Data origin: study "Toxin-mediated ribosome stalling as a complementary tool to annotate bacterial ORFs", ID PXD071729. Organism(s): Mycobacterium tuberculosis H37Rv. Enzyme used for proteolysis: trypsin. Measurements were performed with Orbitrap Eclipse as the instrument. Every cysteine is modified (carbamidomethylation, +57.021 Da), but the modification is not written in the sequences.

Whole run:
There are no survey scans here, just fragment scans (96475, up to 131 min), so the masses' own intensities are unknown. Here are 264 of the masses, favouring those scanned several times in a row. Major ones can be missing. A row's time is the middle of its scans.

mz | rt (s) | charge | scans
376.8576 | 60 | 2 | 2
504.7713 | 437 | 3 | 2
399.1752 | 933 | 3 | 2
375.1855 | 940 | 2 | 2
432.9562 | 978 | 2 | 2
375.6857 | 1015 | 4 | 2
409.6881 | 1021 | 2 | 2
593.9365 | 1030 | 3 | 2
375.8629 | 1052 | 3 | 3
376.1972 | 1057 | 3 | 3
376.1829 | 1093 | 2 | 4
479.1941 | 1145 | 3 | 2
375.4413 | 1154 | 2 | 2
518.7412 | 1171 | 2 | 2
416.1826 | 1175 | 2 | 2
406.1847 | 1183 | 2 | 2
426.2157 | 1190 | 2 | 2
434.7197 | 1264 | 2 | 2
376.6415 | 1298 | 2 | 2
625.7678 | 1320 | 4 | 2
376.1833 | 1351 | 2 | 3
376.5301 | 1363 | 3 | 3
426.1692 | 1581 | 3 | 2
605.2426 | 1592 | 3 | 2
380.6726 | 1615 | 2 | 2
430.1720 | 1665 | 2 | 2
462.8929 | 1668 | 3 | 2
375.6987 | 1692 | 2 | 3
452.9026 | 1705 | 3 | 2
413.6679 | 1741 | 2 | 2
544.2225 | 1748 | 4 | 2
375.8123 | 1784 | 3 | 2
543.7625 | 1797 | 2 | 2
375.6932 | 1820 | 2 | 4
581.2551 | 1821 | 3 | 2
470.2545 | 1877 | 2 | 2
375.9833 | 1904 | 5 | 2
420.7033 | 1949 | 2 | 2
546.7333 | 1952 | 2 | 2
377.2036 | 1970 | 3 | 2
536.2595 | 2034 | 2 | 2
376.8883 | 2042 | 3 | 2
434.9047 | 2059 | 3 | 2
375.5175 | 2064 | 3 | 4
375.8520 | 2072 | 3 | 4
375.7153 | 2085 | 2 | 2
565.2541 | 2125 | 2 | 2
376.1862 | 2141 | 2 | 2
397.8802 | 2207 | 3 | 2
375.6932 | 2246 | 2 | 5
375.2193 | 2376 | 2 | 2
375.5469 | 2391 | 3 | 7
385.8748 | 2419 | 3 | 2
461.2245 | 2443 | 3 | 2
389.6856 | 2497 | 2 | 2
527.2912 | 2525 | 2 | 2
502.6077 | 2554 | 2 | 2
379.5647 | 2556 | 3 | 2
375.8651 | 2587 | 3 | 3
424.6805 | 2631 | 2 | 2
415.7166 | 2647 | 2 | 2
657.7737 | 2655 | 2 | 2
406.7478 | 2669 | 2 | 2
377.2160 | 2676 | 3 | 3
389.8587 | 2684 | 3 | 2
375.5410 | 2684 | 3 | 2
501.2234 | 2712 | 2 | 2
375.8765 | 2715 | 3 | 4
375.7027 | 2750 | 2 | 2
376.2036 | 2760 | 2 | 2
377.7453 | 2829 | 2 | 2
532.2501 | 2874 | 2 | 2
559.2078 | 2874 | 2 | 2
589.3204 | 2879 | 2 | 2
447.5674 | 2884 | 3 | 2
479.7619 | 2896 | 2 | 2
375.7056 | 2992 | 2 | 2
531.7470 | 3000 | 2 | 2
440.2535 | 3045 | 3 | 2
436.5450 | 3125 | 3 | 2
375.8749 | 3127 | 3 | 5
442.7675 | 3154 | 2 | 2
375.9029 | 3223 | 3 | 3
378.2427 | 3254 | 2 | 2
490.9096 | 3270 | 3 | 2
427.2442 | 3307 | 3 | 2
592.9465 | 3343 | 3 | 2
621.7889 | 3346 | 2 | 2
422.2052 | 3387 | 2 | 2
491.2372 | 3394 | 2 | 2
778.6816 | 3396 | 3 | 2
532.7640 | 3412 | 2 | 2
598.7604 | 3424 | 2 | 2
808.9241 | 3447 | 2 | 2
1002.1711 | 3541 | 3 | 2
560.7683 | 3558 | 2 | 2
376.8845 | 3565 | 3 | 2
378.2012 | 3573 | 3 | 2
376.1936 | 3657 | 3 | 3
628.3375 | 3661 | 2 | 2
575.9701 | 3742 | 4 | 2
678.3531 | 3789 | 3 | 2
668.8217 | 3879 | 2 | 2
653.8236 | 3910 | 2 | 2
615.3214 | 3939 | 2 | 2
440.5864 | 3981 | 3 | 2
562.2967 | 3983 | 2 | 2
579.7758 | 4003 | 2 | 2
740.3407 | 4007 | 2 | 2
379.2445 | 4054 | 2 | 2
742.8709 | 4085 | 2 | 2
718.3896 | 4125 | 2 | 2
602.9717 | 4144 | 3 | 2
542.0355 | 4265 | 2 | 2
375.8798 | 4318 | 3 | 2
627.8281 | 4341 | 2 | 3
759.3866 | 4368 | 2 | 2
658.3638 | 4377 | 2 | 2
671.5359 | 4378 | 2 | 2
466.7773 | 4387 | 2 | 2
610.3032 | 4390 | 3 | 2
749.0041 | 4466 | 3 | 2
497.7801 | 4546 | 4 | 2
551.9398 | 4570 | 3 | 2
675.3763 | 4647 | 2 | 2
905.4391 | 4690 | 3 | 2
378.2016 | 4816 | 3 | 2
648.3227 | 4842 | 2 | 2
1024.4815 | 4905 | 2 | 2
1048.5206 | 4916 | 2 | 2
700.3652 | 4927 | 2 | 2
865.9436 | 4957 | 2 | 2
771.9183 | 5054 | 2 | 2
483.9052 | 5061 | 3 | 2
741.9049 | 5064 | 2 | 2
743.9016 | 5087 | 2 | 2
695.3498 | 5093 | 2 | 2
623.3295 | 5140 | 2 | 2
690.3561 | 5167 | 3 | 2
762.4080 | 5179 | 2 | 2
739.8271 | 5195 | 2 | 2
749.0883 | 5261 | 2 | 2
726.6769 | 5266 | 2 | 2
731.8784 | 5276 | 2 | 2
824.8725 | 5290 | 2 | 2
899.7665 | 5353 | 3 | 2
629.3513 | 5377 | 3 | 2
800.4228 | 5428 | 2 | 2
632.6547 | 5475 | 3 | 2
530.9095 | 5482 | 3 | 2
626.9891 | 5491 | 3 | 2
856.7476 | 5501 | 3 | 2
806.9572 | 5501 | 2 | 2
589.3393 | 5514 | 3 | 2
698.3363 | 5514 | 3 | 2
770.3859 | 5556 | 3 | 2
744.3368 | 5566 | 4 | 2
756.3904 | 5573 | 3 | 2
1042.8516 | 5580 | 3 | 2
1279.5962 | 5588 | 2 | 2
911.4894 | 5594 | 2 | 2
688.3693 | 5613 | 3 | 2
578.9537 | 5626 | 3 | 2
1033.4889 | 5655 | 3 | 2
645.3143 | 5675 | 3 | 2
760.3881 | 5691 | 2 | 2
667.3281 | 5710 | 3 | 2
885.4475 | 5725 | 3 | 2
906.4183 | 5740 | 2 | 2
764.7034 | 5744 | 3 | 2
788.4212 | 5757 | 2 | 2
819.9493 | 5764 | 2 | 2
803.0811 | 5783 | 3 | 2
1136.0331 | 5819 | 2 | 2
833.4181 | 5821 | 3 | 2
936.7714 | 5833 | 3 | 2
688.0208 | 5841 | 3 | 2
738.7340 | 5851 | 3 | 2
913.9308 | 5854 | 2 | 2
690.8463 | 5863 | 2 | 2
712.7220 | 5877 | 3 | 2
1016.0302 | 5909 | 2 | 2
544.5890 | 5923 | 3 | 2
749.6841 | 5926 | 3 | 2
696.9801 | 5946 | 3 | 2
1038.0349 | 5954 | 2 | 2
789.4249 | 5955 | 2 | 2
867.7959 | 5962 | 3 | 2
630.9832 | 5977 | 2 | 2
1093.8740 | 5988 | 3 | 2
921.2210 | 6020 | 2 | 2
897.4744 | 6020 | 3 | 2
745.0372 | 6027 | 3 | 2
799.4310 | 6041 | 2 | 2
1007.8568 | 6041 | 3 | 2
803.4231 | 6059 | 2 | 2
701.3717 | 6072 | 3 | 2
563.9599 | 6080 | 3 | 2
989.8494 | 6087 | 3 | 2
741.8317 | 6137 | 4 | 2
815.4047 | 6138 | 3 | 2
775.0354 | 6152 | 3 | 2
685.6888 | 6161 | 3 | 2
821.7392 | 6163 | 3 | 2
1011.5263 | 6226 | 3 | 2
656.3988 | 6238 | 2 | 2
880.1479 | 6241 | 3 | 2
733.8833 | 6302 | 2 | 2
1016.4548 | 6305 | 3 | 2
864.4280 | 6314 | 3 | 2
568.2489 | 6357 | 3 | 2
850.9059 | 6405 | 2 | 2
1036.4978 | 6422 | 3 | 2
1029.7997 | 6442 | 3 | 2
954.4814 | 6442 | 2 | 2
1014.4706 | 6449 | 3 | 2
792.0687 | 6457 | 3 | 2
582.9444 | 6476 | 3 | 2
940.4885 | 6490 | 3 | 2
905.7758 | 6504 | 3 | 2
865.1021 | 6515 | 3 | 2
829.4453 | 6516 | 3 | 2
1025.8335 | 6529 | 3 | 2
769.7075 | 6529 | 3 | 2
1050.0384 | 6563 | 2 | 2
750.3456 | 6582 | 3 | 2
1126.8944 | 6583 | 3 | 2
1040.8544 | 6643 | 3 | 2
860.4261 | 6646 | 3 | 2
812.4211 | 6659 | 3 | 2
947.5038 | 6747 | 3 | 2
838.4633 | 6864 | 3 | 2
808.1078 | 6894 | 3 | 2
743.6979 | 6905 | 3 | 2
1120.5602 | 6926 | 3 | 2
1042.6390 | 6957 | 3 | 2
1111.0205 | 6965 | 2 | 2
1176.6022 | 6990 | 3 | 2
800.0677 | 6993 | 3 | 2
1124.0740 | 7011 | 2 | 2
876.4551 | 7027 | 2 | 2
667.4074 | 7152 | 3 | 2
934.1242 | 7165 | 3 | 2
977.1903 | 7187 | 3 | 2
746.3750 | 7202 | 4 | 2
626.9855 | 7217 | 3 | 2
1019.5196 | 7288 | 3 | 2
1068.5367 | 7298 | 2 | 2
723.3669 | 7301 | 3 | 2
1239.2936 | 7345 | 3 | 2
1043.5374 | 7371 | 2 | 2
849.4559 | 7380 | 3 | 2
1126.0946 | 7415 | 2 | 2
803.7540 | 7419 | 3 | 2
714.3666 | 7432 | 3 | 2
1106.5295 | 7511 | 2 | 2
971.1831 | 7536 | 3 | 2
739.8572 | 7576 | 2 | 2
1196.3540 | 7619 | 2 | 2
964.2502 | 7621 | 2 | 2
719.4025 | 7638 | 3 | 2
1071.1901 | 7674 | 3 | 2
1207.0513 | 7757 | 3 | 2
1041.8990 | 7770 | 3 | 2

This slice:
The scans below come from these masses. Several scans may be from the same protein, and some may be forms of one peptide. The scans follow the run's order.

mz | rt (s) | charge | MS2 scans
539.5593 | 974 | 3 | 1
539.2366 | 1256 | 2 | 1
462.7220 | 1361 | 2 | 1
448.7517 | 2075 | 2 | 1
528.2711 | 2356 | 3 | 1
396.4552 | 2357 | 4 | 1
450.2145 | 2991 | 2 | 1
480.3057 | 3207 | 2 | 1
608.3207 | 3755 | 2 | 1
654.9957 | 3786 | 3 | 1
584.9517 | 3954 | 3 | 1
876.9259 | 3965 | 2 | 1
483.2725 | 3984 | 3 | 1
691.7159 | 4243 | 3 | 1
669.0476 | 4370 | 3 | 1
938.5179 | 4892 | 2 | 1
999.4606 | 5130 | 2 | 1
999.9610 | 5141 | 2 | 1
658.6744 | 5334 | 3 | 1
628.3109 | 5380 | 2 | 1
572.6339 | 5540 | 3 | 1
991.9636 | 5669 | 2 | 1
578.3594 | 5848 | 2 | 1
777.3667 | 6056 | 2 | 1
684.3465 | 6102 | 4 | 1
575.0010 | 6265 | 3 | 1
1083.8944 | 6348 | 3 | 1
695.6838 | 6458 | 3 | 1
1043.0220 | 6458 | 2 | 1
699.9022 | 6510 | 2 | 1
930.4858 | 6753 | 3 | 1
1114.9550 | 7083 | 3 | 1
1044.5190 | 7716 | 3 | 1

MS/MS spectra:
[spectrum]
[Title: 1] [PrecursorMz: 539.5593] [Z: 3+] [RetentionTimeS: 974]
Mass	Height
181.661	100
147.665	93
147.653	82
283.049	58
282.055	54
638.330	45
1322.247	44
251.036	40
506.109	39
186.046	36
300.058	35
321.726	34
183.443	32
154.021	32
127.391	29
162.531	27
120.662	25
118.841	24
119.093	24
Peptide call: not identified

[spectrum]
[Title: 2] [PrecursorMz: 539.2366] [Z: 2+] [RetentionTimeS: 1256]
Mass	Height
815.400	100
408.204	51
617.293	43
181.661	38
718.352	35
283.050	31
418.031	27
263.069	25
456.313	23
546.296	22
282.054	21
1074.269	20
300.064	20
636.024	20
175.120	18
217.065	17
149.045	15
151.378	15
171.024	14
Peptide call: M[Oxidation]DPGDSGQVR
Certainty: highly likely, 90%
Marked peaks: 175.120 (y1), 263.069 (b2), 408.204 (y8^2), 546.296 (y5), 718.352 (y7), 815.400 (y8)

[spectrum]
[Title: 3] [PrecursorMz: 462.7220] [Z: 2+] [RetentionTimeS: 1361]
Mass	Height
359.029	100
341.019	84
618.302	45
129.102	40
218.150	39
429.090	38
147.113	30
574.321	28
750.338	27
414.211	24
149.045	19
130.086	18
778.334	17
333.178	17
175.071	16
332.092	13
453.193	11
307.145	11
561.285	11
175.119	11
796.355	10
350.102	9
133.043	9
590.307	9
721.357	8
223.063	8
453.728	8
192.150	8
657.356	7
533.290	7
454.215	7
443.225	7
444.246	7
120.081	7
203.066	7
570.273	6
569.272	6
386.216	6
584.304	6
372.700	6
Peptide call: RGAEFGCK
Certainty: almost certain, 99%
Marked peaks: 120.081 (imm. F), 129.102 (y1-H2O), 130.086 (y1-NH3), 133.043 (imm. C(cam)), 147.113 (y1), 307.145 (y2), 386.216 (a4), 414.211 (b4), 454.215 (parent-NH3^2), 561.285 (b5), 590.307 (a6), 618.302 (b6), 750.338 (a7), 778.334 (b7)

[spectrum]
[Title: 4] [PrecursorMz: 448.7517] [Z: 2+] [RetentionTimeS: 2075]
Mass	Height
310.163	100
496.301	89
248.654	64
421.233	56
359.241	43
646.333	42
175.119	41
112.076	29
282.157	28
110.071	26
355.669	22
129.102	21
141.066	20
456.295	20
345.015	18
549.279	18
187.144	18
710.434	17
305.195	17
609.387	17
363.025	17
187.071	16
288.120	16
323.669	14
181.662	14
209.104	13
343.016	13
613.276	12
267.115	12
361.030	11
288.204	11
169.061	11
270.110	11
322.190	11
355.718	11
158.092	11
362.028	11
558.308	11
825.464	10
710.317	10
Peptide call: ADTLHAIR
Certainty: almost certain, 99%
Marked peaks: 110.071 (imm. H), 158.092 (y1-NH3), 169.061 (b2-H2O), 175.119 (y1), 187.071 (b2), 209.104 (internal-HA), 248.654 (y4^2), 270.110 (b3-H2O), 288.120 (b3), 288.204 (y2), 305.195 (y5^2), 322.190 (internal-LHA), 355.718 (y6^2), 359.241 (y3), 496.301 (y4), 609.387 (y5), 710.434 (y6), 825.464 (y7)

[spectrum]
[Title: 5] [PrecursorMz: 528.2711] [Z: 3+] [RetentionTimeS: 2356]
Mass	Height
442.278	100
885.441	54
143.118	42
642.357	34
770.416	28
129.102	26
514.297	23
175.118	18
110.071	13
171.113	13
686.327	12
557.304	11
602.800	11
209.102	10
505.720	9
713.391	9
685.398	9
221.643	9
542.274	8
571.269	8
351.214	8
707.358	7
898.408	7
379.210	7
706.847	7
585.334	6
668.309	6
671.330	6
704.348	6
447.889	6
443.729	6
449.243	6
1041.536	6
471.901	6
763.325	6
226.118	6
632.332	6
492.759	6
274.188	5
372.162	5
Peptide call: GLAHYGSPDKDPAVR
Certainty: almost certain, 99%
Marked peaks: 110.071 (imm. H), 143.118 (a2), 171.113 (b2), 175.118 (y1), 209.102 (internal-AH), 221.643 (y4^2), 274.188 (y2), 351.214 (a4), 379.210 (b4), 442.278 (y4), 447.889 (y12^3), 449.243 (y8^2), 492.759 (y9^2), 542.274 (b5), 557.304 (y5), 571.269 (b11^2), 602.800 (y11^2), 668.309 (b7-H2O), 671.330 (y12^2), 685.398 (y6), 686.327 (b7), 706.847 (y13^2), 898.408 (b9), 1041.536 (y10)

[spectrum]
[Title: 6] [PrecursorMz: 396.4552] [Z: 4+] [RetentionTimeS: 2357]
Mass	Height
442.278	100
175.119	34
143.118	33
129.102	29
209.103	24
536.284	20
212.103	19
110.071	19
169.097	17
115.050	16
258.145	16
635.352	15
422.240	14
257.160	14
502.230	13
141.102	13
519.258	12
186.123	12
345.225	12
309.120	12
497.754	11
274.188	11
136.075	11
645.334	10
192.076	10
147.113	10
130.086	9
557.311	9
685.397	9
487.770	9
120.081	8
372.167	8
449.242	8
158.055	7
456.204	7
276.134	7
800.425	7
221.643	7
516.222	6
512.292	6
Same neutral mass as scan 5, in a different charge state and at about the same time. The peaks in common include scan 5's y1, y2, y4, y4^2, y5, y6 and y8^2.
Peptide call: GLAHYGSPDKDPAVR
Certainty: almost certain, 99%
Marked peaks: 110.071 (imm. H), 136.075 (imm. Y), 141.102 (internal-PA-CO), 143.118 (a2), 169.097 (internal-PA), 175.119 (y1), 209.103 (internal-AH), 221.643 (y4^2), 257.160 (y2-NH3), 274.188 (y2), 345.225 (y3), 372.167 (internal-AHY), 442.278 (y4), 449.242 (y8^2), 557.311 (y5), 685.397 (y6), 800.425 (y7)

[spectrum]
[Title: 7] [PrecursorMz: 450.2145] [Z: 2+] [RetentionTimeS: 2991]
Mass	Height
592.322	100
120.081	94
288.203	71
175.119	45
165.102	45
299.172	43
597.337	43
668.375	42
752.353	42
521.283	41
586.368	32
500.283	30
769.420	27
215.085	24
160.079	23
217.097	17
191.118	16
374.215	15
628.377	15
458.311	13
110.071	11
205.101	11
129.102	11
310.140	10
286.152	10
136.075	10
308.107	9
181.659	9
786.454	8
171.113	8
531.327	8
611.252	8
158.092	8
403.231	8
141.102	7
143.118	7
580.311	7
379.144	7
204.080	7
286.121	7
Peptide call: FCAFAQR
Certainty: almost certain, 99%
Marked peaks: 120.081 (imm. F), 158.092 (y1-NH3), 175.119 (y1), 286.152 (y2-NH3), 308.107 (b2), 374.215 (y3), 379.144 (b3), 521.283 (y4), 592.322 (y5), 752.353 (y6)
Probably mixed in: MTAPPDLR (2+), giving 288.203 (y2), 403.231 (y3), 500.283 (y4), 597.337 (y5), 668.375 (y6), 769.420 (y7)

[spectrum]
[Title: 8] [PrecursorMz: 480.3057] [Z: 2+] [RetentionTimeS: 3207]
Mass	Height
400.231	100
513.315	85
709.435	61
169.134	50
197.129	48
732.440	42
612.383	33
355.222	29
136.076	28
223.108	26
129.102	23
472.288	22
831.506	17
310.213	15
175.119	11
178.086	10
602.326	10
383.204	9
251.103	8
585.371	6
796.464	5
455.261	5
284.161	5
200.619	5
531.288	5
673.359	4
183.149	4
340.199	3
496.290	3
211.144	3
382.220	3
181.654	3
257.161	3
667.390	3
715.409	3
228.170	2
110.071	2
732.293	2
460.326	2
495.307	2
Peptide call: KVFIPVTR
Certainty: almost certain, 99%
Marked peaks: 175.119 (y1), 211.144 (b2-NH3), 228.170 (b2), 455.261 (y4-NH3), 472.288 (y4), 585.371 (b5), 715.409 (y6-NH3), 732.440 (y6), 831.506 (y7)
Probably mixed in: YSPVLPAGR (2+), giving 251.103 (b2), 400.231 (y4), 513.315 (y5), 612.383 (y6), 709.435 (y7), 796.464 (y8)

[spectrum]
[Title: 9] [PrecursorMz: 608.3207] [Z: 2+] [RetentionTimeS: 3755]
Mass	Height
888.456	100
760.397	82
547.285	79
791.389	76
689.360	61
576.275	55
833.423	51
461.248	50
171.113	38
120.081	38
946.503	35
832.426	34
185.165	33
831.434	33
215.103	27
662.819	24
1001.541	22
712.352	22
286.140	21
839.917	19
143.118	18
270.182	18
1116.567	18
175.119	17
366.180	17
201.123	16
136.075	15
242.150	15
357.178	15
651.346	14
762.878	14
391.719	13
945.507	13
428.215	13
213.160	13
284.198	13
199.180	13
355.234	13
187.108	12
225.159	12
Peptide call: VDLGAAIDTQGR
Certainty: almost certain, 99%
Marked peaks: 175.119 (y1), 187.108 (a2), 215.103 (b2), 242.150 (internal-LGA), 286.140 (internal-DLG), 357.178 (internal-DLGA), 461.248 (y4), 576.275 (y5), 689.360 (y6), 760.397 (y7), 831.434 (y8), 888.456 (y9), 1001.541 (y10), 1116.567 (y11)

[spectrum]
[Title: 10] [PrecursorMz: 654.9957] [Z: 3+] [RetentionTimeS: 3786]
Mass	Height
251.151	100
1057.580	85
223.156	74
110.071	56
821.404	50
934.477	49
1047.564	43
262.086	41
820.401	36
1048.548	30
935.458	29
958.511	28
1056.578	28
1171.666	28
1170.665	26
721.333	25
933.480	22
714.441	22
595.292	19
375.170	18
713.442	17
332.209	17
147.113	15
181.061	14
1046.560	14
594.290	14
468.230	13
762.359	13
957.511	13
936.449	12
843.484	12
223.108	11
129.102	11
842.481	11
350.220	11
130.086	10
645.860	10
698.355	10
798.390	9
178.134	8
Peptide call: SYTLTGTGHAVIPGQTGM[Oxidation]R
Certainty: about even, 60%
Other possibilities: TGDTHEVHERAASRQLR (less likely, 5%); another sequence or form (less likely, 35%)
Marked peaks, taking the likeliest candidate: 110.071 (imm. H), 223.108 (a2), 698.355 (y7-CH4SO), 762.359 (y7), 821.404 (b17^2)
Probably mixed in: NM[Oxidation]LLVSECVAR (2+), giving 262.086 (b2), 375.170 (b3), 721.333 (y6), 820.401 (y7), 933.480 (y8), 1046.560 (y9)

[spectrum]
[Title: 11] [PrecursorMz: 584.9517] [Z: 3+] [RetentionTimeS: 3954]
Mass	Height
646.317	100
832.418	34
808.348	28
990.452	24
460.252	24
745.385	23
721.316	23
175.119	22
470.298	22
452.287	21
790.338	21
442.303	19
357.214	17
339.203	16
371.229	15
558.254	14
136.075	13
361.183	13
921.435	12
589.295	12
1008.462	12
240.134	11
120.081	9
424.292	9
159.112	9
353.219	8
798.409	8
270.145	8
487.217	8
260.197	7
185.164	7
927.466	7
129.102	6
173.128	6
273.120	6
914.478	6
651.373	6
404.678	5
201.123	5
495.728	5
Peptide call: KGDADAYSLSVGEVADR
Certainty: almost certain, 99%
Marked peaks: 136.075 (imm. Y), 173.128 (internal-SL-CO), 175.119 (y1), 201.123 (internal-SL), 273.120 (y2-NH3), 357.214 (internal-LSVG), 361.183 (y3), 404.678 (b8^2), 460.252 (y4), 487.217 (b5), 495.728 (b10-H2O^2), 558.254 (b6), 589.295 (y5), 646.317 (y6), 721.316 (b7), 745.385 (y7), 790.338 (b8-H2O), 808.348 (b8), 832.418 (y8), 921.435 (b9), 990.452 (b10-H2O), 1008.462 (b10)

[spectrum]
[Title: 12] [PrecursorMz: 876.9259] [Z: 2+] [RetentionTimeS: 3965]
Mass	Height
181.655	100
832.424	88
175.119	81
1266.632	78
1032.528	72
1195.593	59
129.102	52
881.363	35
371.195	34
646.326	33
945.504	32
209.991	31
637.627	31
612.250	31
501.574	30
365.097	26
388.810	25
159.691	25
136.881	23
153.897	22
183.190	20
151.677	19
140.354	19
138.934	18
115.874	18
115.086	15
Same neutral mass as scan 11, in a different charge state and at about the same time. Recurring here: scan 11's y1, y6 and y8.
Peptide call: KGDADAYSLSVGEVADR
Certainty: highly likely, 90%
Marked peaks: 175.119 (y1), 646.326 (y6), 832.424 (y8), 945.504 (y9), 1032.528 (y10), 1195.593 (y11), 1266.632 (y12)

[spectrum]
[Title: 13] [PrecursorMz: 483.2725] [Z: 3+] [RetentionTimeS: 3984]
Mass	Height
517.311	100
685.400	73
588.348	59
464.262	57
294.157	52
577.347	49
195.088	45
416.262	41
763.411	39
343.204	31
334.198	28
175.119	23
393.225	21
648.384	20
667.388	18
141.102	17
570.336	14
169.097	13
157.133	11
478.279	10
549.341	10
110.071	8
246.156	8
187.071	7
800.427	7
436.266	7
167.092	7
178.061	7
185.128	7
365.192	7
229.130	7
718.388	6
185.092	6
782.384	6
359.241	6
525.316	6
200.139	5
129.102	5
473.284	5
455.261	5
Peptide call: GHVVALADPATGLAR
Certainty: almost certain, 99%
Marked peaks: 110.071 (imm. H), 141.102 (internal-PA-CO), 157.133 (internal-AL-CO), 167.092 (a2), 169.097 (internal-PA), 175.119 (y1), 185.128 (internal-AL), 187.071 (internal-AD), 195.088 (b2), 229.130 (y2-NH3), 246.156 (y2), 294.157 (b3), 334.198 (y7-H2O^2), 343.204 (y7^2), 359.241 (y3), 393.225 (b4), 416.262 (y4), 436.266 (a5), 464.262 (b5), 517.311 (y5), 570.336 (y6-H2O), 577.347 (b6), 588.348 (y6), 648.384 (b7), 667.388 (y7-H2O), 685.400 (y7), 763.411 (b8), 800.427 (y8)

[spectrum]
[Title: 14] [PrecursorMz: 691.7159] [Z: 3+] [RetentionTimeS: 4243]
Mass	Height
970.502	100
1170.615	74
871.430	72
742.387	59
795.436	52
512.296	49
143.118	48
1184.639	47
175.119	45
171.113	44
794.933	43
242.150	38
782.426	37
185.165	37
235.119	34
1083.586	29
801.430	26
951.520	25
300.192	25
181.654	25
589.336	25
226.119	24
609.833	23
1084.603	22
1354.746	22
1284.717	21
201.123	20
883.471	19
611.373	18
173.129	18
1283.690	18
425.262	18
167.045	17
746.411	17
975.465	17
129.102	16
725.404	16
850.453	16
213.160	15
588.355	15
Peptide call: VAAIEPHAVTLSTGNVSLHR via the M+1 peak
Certainty: almost certain, 99%
Marked peaks: 143.118 (a2), 171.113 (b2), 173.129 (internal-VT-CO), 175.119 (y1), 201.123 (internal-VT), 235.119 (internal-PH), 242.150 (b3), 300.192 (internal-VSL), 425.262 (y3), 512.296 (y4), 725.404 (y6), 746.411 (y14^2), 782.426 (y7), 794.933 (y15^2), 795.436 (y15^2 M+1), 850.453 (y16-H2O^2), 883.471 (y8), 951.520 (y18^2), 970.502 (y9), 1083.586 (y10), 1084.603 (b11-H2O), 1184.639 (y11), 1283.690 (y12), 1354.746 (y13)

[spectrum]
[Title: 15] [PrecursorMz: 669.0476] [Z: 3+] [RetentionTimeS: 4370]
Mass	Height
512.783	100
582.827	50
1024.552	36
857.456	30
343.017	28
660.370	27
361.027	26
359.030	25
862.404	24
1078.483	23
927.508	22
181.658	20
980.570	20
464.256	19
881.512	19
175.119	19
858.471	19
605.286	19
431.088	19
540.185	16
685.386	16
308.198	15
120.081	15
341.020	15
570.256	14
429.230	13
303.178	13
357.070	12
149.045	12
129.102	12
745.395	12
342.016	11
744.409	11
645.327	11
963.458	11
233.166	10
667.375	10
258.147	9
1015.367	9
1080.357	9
Peptide call: KSTALPSPVVPPQANASALR via the M+1 peak
Certainty: highly likely, 90%
Marked peaks: 175.119 (y1), 464.256 (y9^2), 512.783 (y10^2), 660.370 (y13^2), 667.375 (b7-H2O), 685.386 (b7), 744.409 (b15^2), 881.512 (b9), 927.508 (y9), 980.570 (b10), 1024.552 (y10)

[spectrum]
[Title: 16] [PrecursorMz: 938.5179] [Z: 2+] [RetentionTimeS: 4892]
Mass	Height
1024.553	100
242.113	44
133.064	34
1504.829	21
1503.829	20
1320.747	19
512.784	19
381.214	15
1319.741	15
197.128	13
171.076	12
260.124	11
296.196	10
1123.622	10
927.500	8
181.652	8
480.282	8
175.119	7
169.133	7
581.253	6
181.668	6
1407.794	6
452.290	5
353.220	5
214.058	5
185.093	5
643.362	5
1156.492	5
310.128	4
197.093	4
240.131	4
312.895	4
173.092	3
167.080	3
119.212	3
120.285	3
Peptide call: STALPSPVVPPQANASALR
Certainty: highly likely, 90%
Marked peaks: 167.080 (internal-PS-H2O), 169.133 (internal-PV-CO), 171.076 (b2-H2O), 173.092 (internal-TA), 175.119 (y1), 185.093 (internal-PS), 197.128 (internal-PV), 242.113 (b3-H2O), 260.124 (b3), 296.196 (internal-PVV), 381.214 (internal-PSPV), 480.282 (internal-PSPVV), 512.784 (y10^2), 927.500 (y9), 1024.553 (y10), 1123.622 (y11), 1319.741 (y13), 1320.747 (y13 M+1), 1503.829 (y15), 1504.829 (y15 M+1)

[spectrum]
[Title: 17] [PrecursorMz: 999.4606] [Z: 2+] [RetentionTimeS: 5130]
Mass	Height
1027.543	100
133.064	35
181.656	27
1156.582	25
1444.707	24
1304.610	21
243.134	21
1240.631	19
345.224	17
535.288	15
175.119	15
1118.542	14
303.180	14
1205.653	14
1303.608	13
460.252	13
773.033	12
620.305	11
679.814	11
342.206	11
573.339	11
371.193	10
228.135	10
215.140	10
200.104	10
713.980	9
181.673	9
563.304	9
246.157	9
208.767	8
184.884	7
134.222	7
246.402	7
Peptide call: AQGSSTYM[Oxidation]EPDEILDVAR
Certainty: almost certain, 99%
Marked peaks: 175.119 (y1), 200.104 (b2), 246.157 (y2), 345.224 (y3), 460.252 (y4), 573.339 (y5), 1027.543 (y9), 1156.582 (y10), 1303.608 (y11), 1304.610 (y11 M+1)

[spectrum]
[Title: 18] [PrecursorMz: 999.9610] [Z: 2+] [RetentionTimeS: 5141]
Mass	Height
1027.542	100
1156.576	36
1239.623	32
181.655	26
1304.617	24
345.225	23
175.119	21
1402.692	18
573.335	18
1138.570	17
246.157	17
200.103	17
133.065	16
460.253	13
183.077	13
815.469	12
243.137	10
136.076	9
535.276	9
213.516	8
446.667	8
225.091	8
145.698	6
Peptide call: AQGSSTYM[Oxidation]EPDEILDVAR via the M+1 peak
Certainty: almost certain, 99%
Marked peaks: 136.076 (imm. Y), 175.119 (y1), 183.077 (b2-NH3), 200.103 (b2), 246.157 (y2), 345.225 (y3), 460.253 (y4), 573.335 (y5), 815.469 (y7), 1027.542 (y9), 1138.570 (y10-H2O), 1156.576 (y10), 1239.623 (y11-CH4SO), 1402.692 (y12-CH4SO)

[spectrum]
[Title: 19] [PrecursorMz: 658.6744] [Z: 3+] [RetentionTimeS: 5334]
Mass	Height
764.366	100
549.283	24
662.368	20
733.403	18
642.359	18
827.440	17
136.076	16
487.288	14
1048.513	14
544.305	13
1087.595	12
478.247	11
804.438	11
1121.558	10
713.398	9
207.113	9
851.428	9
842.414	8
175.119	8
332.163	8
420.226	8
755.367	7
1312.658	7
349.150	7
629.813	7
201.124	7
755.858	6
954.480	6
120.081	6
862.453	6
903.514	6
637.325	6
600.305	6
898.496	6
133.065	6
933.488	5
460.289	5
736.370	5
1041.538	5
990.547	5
Peptide call: ARDGVTLNVDEAAIAMTAR
Certainty: almost certain, 99%
Marked peaks: 175.119 (y1), 478.247 (y4), 549.283 (y5), 600.305 (b6), 662.368 (y6), 713.398 (b7), 733.403 (y7), 804.438 (y8), 827.440 (b8), 933.488 (y9), 1041.538 (b10), 1048.513 (y10), 1312.658 (b13)
Probably mixed in: AGYGVPGDHGNVFEDLTAR (3+), giving 349.150 (b4), 460.289 (y4), 851.428 (y7), 1121.558 (y10)

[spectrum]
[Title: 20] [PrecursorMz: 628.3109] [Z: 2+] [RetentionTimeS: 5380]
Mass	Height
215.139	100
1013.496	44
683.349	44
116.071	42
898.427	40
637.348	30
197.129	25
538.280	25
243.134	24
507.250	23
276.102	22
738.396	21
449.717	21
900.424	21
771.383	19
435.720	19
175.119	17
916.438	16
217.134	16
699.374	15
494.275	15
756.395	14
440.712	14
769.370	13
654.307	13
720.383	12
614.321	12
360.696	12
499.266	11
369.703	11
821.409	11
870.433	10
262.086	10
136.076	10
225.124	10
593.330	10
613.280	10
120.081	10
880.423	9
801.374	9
Peptide call: ELPFGVHVTCP
Certainty: almost certain, 99%
Marked peaks: 116.071 (y1), 120.081 (imm. F), 215.139 (a2), 225.124 (b2-H2O), 243.134 (b2), 262.086 (internal-TC), 276.102 (y2), 449.717 (y8-H2O^2), 507.250 (y9^2), 538.280 (internal-PFGVH), 613.280 (y5), 637.348 (internal-PFGVHV), 769.370 (y7), 898.427 (y8-H2O), 916.438 (y8), 1013.496 (y9)

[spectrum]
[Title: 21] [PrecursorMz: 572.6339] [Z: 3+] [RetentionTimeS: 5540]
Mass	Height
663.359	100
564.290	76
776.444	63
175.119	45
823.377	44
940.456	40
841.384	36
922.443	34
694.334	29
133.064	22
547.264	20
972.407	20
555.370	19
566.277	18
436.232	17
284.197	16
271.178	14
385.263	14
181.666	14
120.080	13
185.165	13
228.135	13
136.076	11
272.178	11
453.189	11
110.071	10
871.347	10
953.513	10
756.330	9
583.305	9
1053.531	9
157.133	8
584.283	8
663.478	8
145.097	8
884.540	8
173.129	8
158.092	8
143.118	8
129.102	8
Peptide call: EFGHIQEVIVQNFR
Certainty: almost certain, 99%
Marked peaks: 110.071 (imm. H), 120.080 (imm. F), 158.092 (y1-NH3), 175.119 (y1), 228.135 (internal-VQ), 436.232 (y3), 453.189 (b4-H2O), 547.264 (y4-NH3), 564.290 (y4), 566.277 (b5-H2O), 584.283 (b5), 663.359 (y5), 694.334 (b6-H2O), 776.444 (y6), 823.377 (b7-H2O), 841.384 (b7), 922.443 (b8-H2O), 940.456 (b8), 1053.531 (b9)

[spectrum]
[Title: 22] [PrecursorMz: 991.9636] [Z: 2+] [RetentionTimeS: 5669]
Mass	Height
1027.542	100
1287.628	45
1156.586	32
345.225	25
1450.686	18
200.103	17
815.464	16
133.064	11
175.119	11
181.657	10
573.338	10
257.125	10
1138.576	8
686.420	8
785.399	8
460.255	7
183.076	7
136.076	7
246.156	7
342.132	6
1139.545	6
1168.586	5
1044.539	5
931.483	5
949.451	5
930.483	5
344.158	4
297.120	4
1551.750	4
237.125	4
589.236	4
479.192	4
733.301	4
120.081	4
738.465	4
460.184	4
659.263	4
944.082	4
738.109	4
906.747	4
Peptide call: AQGSSTYMEPDEILDVAR via the M+1 peak
Certainty: almost certain, 99%
Marked peaks: 136.076 (imm. Y), 175.119 (y1), 183.076 (b2-NH3), 200.103 (b2), 246.156 (y2), 257.125 (b3), 342.132 (internal-EPD), 344.158 (b4), 345.225 (y3), 460.255 (y4), 573.338 (y5), 686.420 (y6), 815.464 (y7), 930.483 (y8), 931.483 (y8 M+1), 1027.542 (y9), 1138.576 (y10-H2O), 1139.545 (y10-NH3), 1156.586 (y10), 1287.628 (y11), 1450.686 (y12), 1551.750 (y13)

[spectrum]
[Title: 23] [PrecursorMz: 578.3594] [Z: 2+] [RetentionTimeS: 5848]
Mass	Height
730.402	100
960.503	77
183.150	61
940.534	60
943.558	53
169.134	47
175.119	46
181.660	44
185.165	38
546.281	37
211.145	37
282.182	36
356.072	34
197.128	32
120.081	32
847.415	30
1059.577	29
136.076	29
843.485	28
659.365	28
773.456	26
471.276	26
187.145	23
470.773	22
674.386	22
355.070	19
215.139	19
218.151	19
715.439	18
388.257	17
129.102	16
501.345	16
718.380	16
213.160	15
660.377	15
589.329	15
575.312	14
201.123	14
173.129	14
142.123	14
Peptide call: VLGLVVDLATR
Certainty: almost certain, 99%
Marked peaks: 175.119 (y1), 185.165 (a2), 213.160 (b2), 575.312 (y5), 674.386 (y6), 773.456 (y7), 943.558 (y9)
Probably mixed in: ITPLALWNAR (2+), giving 215.139 (b2), 546.281 (y4), 659.365 (y5), 730.402 (y6), 843.485 (y7), 940.534 (y8)

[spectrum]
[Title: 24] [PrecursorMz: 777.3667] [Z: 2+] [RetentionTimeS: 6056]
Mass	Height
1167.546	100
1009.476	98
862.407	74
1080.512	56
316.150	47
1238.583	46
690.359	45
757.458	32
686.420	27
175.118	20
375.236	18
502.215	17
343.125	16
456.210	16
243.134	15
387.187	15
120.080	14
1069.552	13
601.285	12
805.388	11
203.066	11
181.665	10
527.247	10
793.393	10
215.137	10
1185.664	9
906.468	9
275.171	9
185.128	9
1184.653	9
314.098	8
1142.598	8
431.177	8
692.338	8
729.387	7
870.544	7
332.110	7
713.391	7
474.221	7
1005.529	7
Peptide call: SDLASAFGDWESIR
Certainty: almost certain, 99%
Marked peaks: 120.080 (imm. F), 175.118 (y1), 185.128 (internal-LA), 203.066 (b2), 316.150 (b3), 375.236 (y3), 387.187 (b4), 456.210 (b5-H2O), 474.221 (b5), 527.247 (b6-H2O), 690.359 (y5), 805.388 (y6), 862.407 (y7), 1009.476 (y8), 1080.512 (y9), 1167.546 (y10), 1238.583 (y11)
Probably mixed in: DDTVAVIGCGGVGDAAIAGAALVGAK (3+), giving 275.171 (y3), 332.110 (b3), 431.177 (b4), 502.215 (b5), 601.285 (b6), 686.420 (y8), 757.458 (y9), 870.544 (y10)

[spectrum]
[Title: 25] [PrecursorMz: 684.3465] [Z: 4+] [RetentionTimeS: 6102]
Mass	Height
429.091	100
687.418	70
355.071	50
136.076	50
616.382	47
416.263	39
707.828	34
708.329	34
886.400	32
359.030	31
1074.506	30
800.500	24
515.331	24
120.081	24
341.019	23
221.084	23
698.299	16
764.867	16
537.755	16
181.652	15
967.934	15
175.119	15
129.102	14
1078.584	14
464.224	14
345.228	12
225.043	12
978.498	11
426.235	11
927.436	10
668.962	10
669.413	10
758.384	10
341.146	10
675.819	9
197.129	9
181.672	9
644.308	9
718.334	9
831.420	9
Peptide call: AKEHTAM[Oxidation]AAFPDAGIEDYLATVAVAR
Certainty: highly likely, 90%
Marked peaks: 120.081 (imm. F), 136.076 (imm. Y), 175.119 (y1), 341.146 (internal-PDAG), 345.228 (y3), 416.263 (y4), 464.224 (b9^2), 515.331 (y5), 537.755 (b10^2), 616.382 (y6), 669.413 (y7-H2O), 687.418 (y7), 707.828 (b14^2), 708.329 (b14^2 M+1), 800.500 (y8), 886.400 (b17^2), 927.436 (b9), 967.934 (b18^2), 1074.506 (b10), 1078.584 (y10)

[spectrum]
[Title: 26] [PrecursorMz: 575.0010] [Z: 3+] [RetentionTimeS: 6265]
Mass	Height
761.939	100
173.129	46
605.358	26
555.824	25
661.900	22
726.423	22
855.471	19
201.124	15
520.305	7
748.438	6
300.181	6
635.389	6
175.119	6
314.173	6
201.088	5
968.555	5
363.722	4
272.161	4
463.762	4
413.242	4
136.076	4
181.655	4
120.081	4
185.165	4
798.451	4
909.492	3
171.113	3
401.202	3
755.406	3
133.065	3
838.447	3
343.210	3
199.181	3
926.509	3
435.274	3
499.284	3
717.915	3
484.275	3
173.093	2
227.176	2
Peptide call: TVAELVAIAEGIGRPAR
Certainty: almost certain, 99%
Marked peaks: 173.093 (internal-AE-CO), 173.129 (a2), 175.119 (y1), 201.088 (internal-AE), 201.124 (b2), 272.161 (b3), 314.173 (internal-AEL), 343.210 (y3), 363.722 (y7^2), 401.202 (b4), 413.242 (internal-VAEL), 463.762 (y9^2), 520.305 (y10^2), 555.824 (y11^2), 605.358 (y12^2), 661.900 (y13^2), 761.939 (y15^2), 838.447 (y8-NH3), 909.492 (y9-NH3), 926.509 (y9)
Probably mixed in: VAVTGAAGQIGYSLLFR (3+), giving 171.113 (b2), 435.274 (y3), 499.284 (b6), 635.389 (y5), 755.406 (b9), 798.451 (y6), 855.471 (y7), 968.555 (y8)

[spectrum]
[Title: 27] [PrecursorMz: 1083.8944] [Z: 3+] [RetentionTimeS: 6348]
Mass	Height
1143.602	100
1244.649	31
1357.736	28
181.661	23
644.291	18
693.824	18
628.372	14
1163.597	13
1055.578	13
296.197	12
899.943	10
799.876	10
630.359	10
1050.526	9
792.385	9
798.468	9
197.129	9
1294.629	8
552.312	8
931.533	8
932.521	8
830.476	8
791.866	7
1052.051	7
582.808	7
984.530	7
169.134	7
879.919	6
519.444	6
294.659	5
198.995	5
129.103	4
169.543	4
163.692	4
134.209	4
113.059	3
Peptide call: LLTHSPDTAGGLMTSDPVVLTPDTSIAEALAR
Certainty: highly likely, 90%
Marked peaks: 169.134 (internal-PV-CO), 197.129 (internal-PV), 296.197 (internal-PVV), 552.312 (b5), 630.359 (y6), 830.476 (y8), 931.533 (y9), 1050.526 (b11), 1143.602 (y11), 1163.597 (b12), 1244.649 (y12), 1357.736 (y13)

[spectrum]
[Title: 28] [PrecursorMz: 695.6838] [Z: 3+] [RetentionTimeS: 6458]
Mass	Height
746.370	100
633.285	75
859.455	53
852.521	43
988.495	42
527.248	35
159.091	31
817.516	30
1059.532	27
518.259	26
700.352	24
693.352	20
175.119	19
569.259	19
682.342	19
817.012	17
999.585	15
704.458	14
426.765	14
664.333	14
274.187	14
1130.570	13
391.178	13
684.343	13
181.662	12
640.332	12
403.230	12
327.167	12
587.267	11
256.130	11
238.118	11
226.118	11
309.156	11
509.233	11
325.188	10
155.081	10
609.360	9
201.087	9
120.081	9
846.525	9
Peptide call: EAGLDTIPGTAAEILDDEVR
Certainty: almost certain, 99%
Marked peaks: 155.081 (internal-PG), 175.119 (y1), 201.087 (b2), 238.118 (internal-PGT-H2O), 256.130 (internal-PGT), 274.187 (y2), 327.167 (internal-PGTA), 403.230 (y3), 518.259 (y4), 527.248 (internal-PGTAAE), 569.259 (b6-H2O), 587.267 (b6), 633.285 (y5), 682.342 (b7-H2O), 684.343 (y13-H2O^2), 693.352 (y13^2), 700.352 (b7), 746.370 (y6), 859.455 (y7), 988.495 (y8), 1059.532 (y9), 1130.570 (y10)

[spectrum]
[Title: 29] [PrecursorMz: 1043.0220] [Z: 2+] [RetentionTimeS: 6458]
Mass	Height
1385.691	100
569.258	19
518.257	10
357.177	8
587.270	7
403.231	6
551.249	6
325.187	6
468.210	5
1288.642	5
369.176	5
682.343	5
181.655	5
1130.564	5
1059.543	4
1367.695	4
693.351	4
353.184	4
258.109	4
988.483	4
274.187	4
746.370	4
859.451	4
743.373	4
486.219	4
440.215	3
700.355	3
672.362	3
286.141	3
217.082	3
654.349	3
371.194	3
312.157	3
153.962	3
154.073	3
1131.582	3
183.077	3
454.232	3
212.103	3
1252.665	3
Same neutral mass as scan 28, at another charge and at about the same time. Recurring here: scan 28's y3, y4, y6, y7, y8, y9, y10 and y13^2.
Peptide call: EAGLDTIPGTAAEILDDEVR
Certainty: almost certain, 99%
Marked peaks: 183.077 (b2-H2O), 217.082 (internal-DT), 258.109 (b3), 274.187 (y2), 286.141 (internal-GLD), 353.184 (b4-H2O), 357.177 (internal-AGLD), 371.194 (b4), 403.231 (y3), 468.210 (b5-H2O), 486.219 (b5), 518.257 (y4), 569.258 (b6-H2O), 587.270 (b6), 672.362 (a7), 682.343 (b7-H2O), 693.351 (y13^2), 700.355 (b7), 746.370 (y6), 859.451 (y7), 988.483 (y8), 1059.543 (y9), 1130.564 (y10), 1288.642 (y12), 1367.695 (y13-H2O), 1385.691 (y13)

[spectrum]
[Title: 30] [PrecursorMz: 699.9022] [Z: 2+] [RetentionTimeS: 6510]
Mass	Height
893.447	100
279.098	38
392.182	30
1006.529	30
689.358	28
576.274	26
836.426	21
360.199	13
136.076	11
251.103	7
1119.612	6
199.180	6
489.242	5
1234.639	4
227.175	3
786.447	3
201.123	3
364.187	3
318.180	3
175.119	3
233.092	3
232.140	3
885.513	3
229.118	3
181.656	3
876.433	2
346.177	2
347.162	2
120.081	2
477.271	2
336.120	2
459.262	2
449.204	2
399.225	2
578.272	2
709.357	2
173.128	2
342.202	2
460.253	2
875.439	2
Peptide call: TVAELVAIAEGIGR
Certainty: about even, 55%
Other possibilities: another sequence or form (about even, 45%)
Marked peaks: 173.128 (a2), 175.119 (y1), 201.123 (b2), 232.140 (y2), 786.447 (y8), 885.513 (y9)

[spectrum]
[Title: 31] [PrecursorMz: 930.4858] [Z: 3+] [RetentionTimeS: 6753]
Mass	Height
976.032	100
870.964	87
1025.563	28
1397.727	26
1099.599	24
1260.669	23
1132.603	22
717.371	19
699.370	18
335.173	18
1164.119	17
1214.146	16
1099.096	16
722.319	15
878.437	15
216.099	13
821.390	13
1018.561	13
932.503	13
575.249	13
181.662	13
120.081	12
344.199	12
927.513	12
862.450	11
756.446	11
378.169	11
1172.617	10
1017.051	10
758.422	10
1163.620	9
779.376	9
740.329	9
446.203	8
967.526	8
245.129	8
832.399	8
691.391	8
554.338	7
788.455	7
Peptide call: TGGFTEFVPLPFVHQNSPLYLAGAAR
Certainty: highly likely, 90%
Marked peaks: 120.081 (imm. F), 216.099 (b3), 245.129 (internal-PF), 344.199 (internal-FVP), 378.169 (internal-FTE), 446.203 (b5-H2O), 554.338 (internal-PLPFV), 575.249 (b6-H2O), 691.391 (internal-PLPFVH), 699.370 (y13^2), 722.319 (b7-H2O), 740.329 (b7), 821.390 (b8-H2O), 862.450 (y16-NH3^2), 870.964 (y16^2), 927.513 (y17^2), 967.526 (y18-NH3^2), 976.032 (y18^2), 1017.051 (y19-NH3^2), 1018.561 (y10), 1025.563 (y19^2), 1099.096 (y20^2), 1099.599 (y20^2 M+1), 1132.603 (y11), 1163.620 (y21^2), 1164.119 (y21^2 M+1), 1214.146 (y22^2), 1260.669 (y12), 1397.727 (y13)

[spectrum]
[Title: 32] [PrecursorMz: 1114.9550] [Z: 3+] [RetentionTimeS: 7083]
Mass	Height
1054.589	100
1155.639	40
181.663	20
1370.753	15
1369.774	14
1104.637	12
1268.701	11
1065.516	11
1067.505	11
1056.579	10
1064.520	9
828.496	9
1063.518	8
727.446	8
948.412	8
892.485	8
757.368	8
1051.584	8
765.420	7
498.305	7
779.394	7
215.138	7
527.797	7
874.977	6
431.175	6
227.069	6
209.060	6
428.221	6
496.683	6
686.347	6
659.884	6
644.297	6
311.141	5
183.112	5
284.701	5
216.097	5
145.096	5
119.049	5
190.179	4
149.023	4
Peptide call: LLRDPPAELVGGVVDTDLLTLTPETPLAAVTR
Certainty: highly likely, 90%
Marked peaks: 215.138 (internal-LT), 431.175 (internal-VDTD), 498.305 (b4), 527.797 (y10^2), 727.446 (y7), 828.496 (y8), 892.485 (b8), 1054.589 (y10), 1104.637 (b10), 1155.639 (y11), 1268.701 (y12), 1369.774 (y13)

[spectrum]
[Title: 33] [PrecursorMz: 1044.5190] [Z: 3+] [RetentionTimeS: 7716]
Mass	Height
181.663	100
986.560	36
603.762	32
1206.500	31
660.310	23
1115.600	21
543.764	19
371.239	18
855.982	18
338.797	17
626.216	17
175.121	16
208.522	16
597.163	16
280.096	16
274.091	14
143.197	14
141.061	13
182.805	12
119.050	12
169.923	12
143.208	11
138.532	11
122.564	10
Peptide call: APAGCTDGEYLALATADGPALEAVAALADSLR via the M+1 peak
Certainty: about even, 60%
Other possibilities: another sequence or form (about even, 40%)
Marked peaks: 175.121 (y1), 986.560 (y10), 1115.600 (y11), 1206.500 (b12)

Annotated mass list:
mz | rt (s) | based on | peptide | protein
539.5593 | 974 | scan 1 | unassigned | -
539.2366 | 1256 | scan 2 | M[Oxidation]DPGDSGQVR | Conserved protein (O86315)
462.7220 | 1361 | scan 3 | RGAEFGCK | fbiC
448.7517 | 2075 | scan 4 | ADTLHAIR | fbiC
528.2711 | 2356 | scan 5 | GLAHYGSPDKDPAVR | fbiC
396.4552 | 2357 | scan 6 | GLAHYGSPDKDPAVR | fbiC
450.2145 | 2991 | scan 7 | FCAFAQR | fbiC
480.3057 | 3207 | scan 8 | KVFIPVTR | fbiC
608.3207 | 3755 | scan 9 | VDLGAAIDTQGR | fbiC
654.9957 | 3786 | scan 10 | SYTLTGTGHAVIPGQTGM[Oxidation]R (uncertain) | lppO, if the peptide is right
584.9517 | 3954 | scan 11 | KGDADAYSLSVGEVADR | fbiC
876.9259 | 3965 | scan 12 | KGDADAYSLSVGEVADR | fbiC
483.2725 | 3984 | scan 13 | GHVVALADPATGLAR | fbiC
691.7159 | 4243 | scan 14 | VAAIEPHAVTLSTGNVSLHR via the M+1 peak | Conserved protein (O86315)
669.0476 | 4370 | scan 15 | KSTALPSPVVPPQANASALR via the M+1 peak | fbiC
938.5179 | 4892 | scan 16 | STALPSPVVPPQANASALR | fbiC
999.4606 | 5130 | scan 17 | AQGSSTYM[Oxidation]EPDEILDVAR | fbiC
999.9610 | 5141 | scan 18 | AQGSSTYM[Oxidation]EPDEILDVAR via the M+1 peak | fbiC
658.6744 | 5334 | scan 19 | ARDGVTLNVDEAAIAMTAR | fbiC
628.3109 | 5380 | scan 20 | ELPFGVHVTCP | lppO
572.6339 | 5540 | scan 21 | EFGHIQEVIVQNFR | fbiC
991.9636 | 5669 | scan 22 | AQGSSTYMEPDEILDVAR via the M+1 peak | fbiC
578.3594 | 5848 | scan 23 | VLGLVVDLATR | Conserved protein (O86315)
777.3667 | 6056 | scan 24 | SDLASAFGDWESIR | fbiC
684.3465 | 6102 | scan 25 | AKEHTAM[Oxidation]AAFPDAGIEDYLATVAVAR | fbiC
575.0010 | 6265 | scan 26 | TVAELVAIAEGIGRPAR | fbiC
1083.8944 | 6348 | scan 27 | LLTHSPDTAGGLMTSDPVVLTPDTSIAEALAR | Conserved protein (O86315)
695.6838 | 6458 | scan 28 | EAGLDTIPGTAAEILDDEVR | fbiC
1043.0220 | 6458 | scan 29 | EAGLDTIPGTAAEILDDEVR | fbiC
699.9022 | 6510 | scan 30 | TVAELVAIAEGIGR (uncertain) | fbiC, if the peptide is right
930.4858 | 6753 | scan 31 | TGGFTEFVPLPFVHQNSPLYLAGAAR | fbiC
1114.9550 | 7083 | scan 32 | LLRDPPAELVGGVVDTDLLTLTPETPLAAVTR | Conserved protein (O86315)
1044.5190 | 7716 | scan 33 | APAGCTDGEYLALATADGPALEAVAALADSLR via the M+1 peak (uncertain) | fbiC, if the peptide is right

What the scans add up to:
- Scans 2, 14, 23, 27 and 32: 5 peptides of Conserved protein (Rv1232c, O86315). These scans cover residues 44-54, 64-83, 268-277, 279-310 and 347-378 of its 435 residues.
- Scans 3, 4, 5, 6, 7, 8, 9, 11, 12, 13, 15, 16, 17, 18, 19, 21, 22, 24, 25, 26, 28, 29 and 31: 18 peptides of FO synthase (fbiC, P9WP77). These scans cover residues 8-27, 33-51, 89-96, 116-141, 227-241, 271-278, 283-322, 412-426, 447-458, 464-477, 564-587, 658-677, 733-758 and 829-845 of its 856 residues. Scans 30 and 33 may belong here too.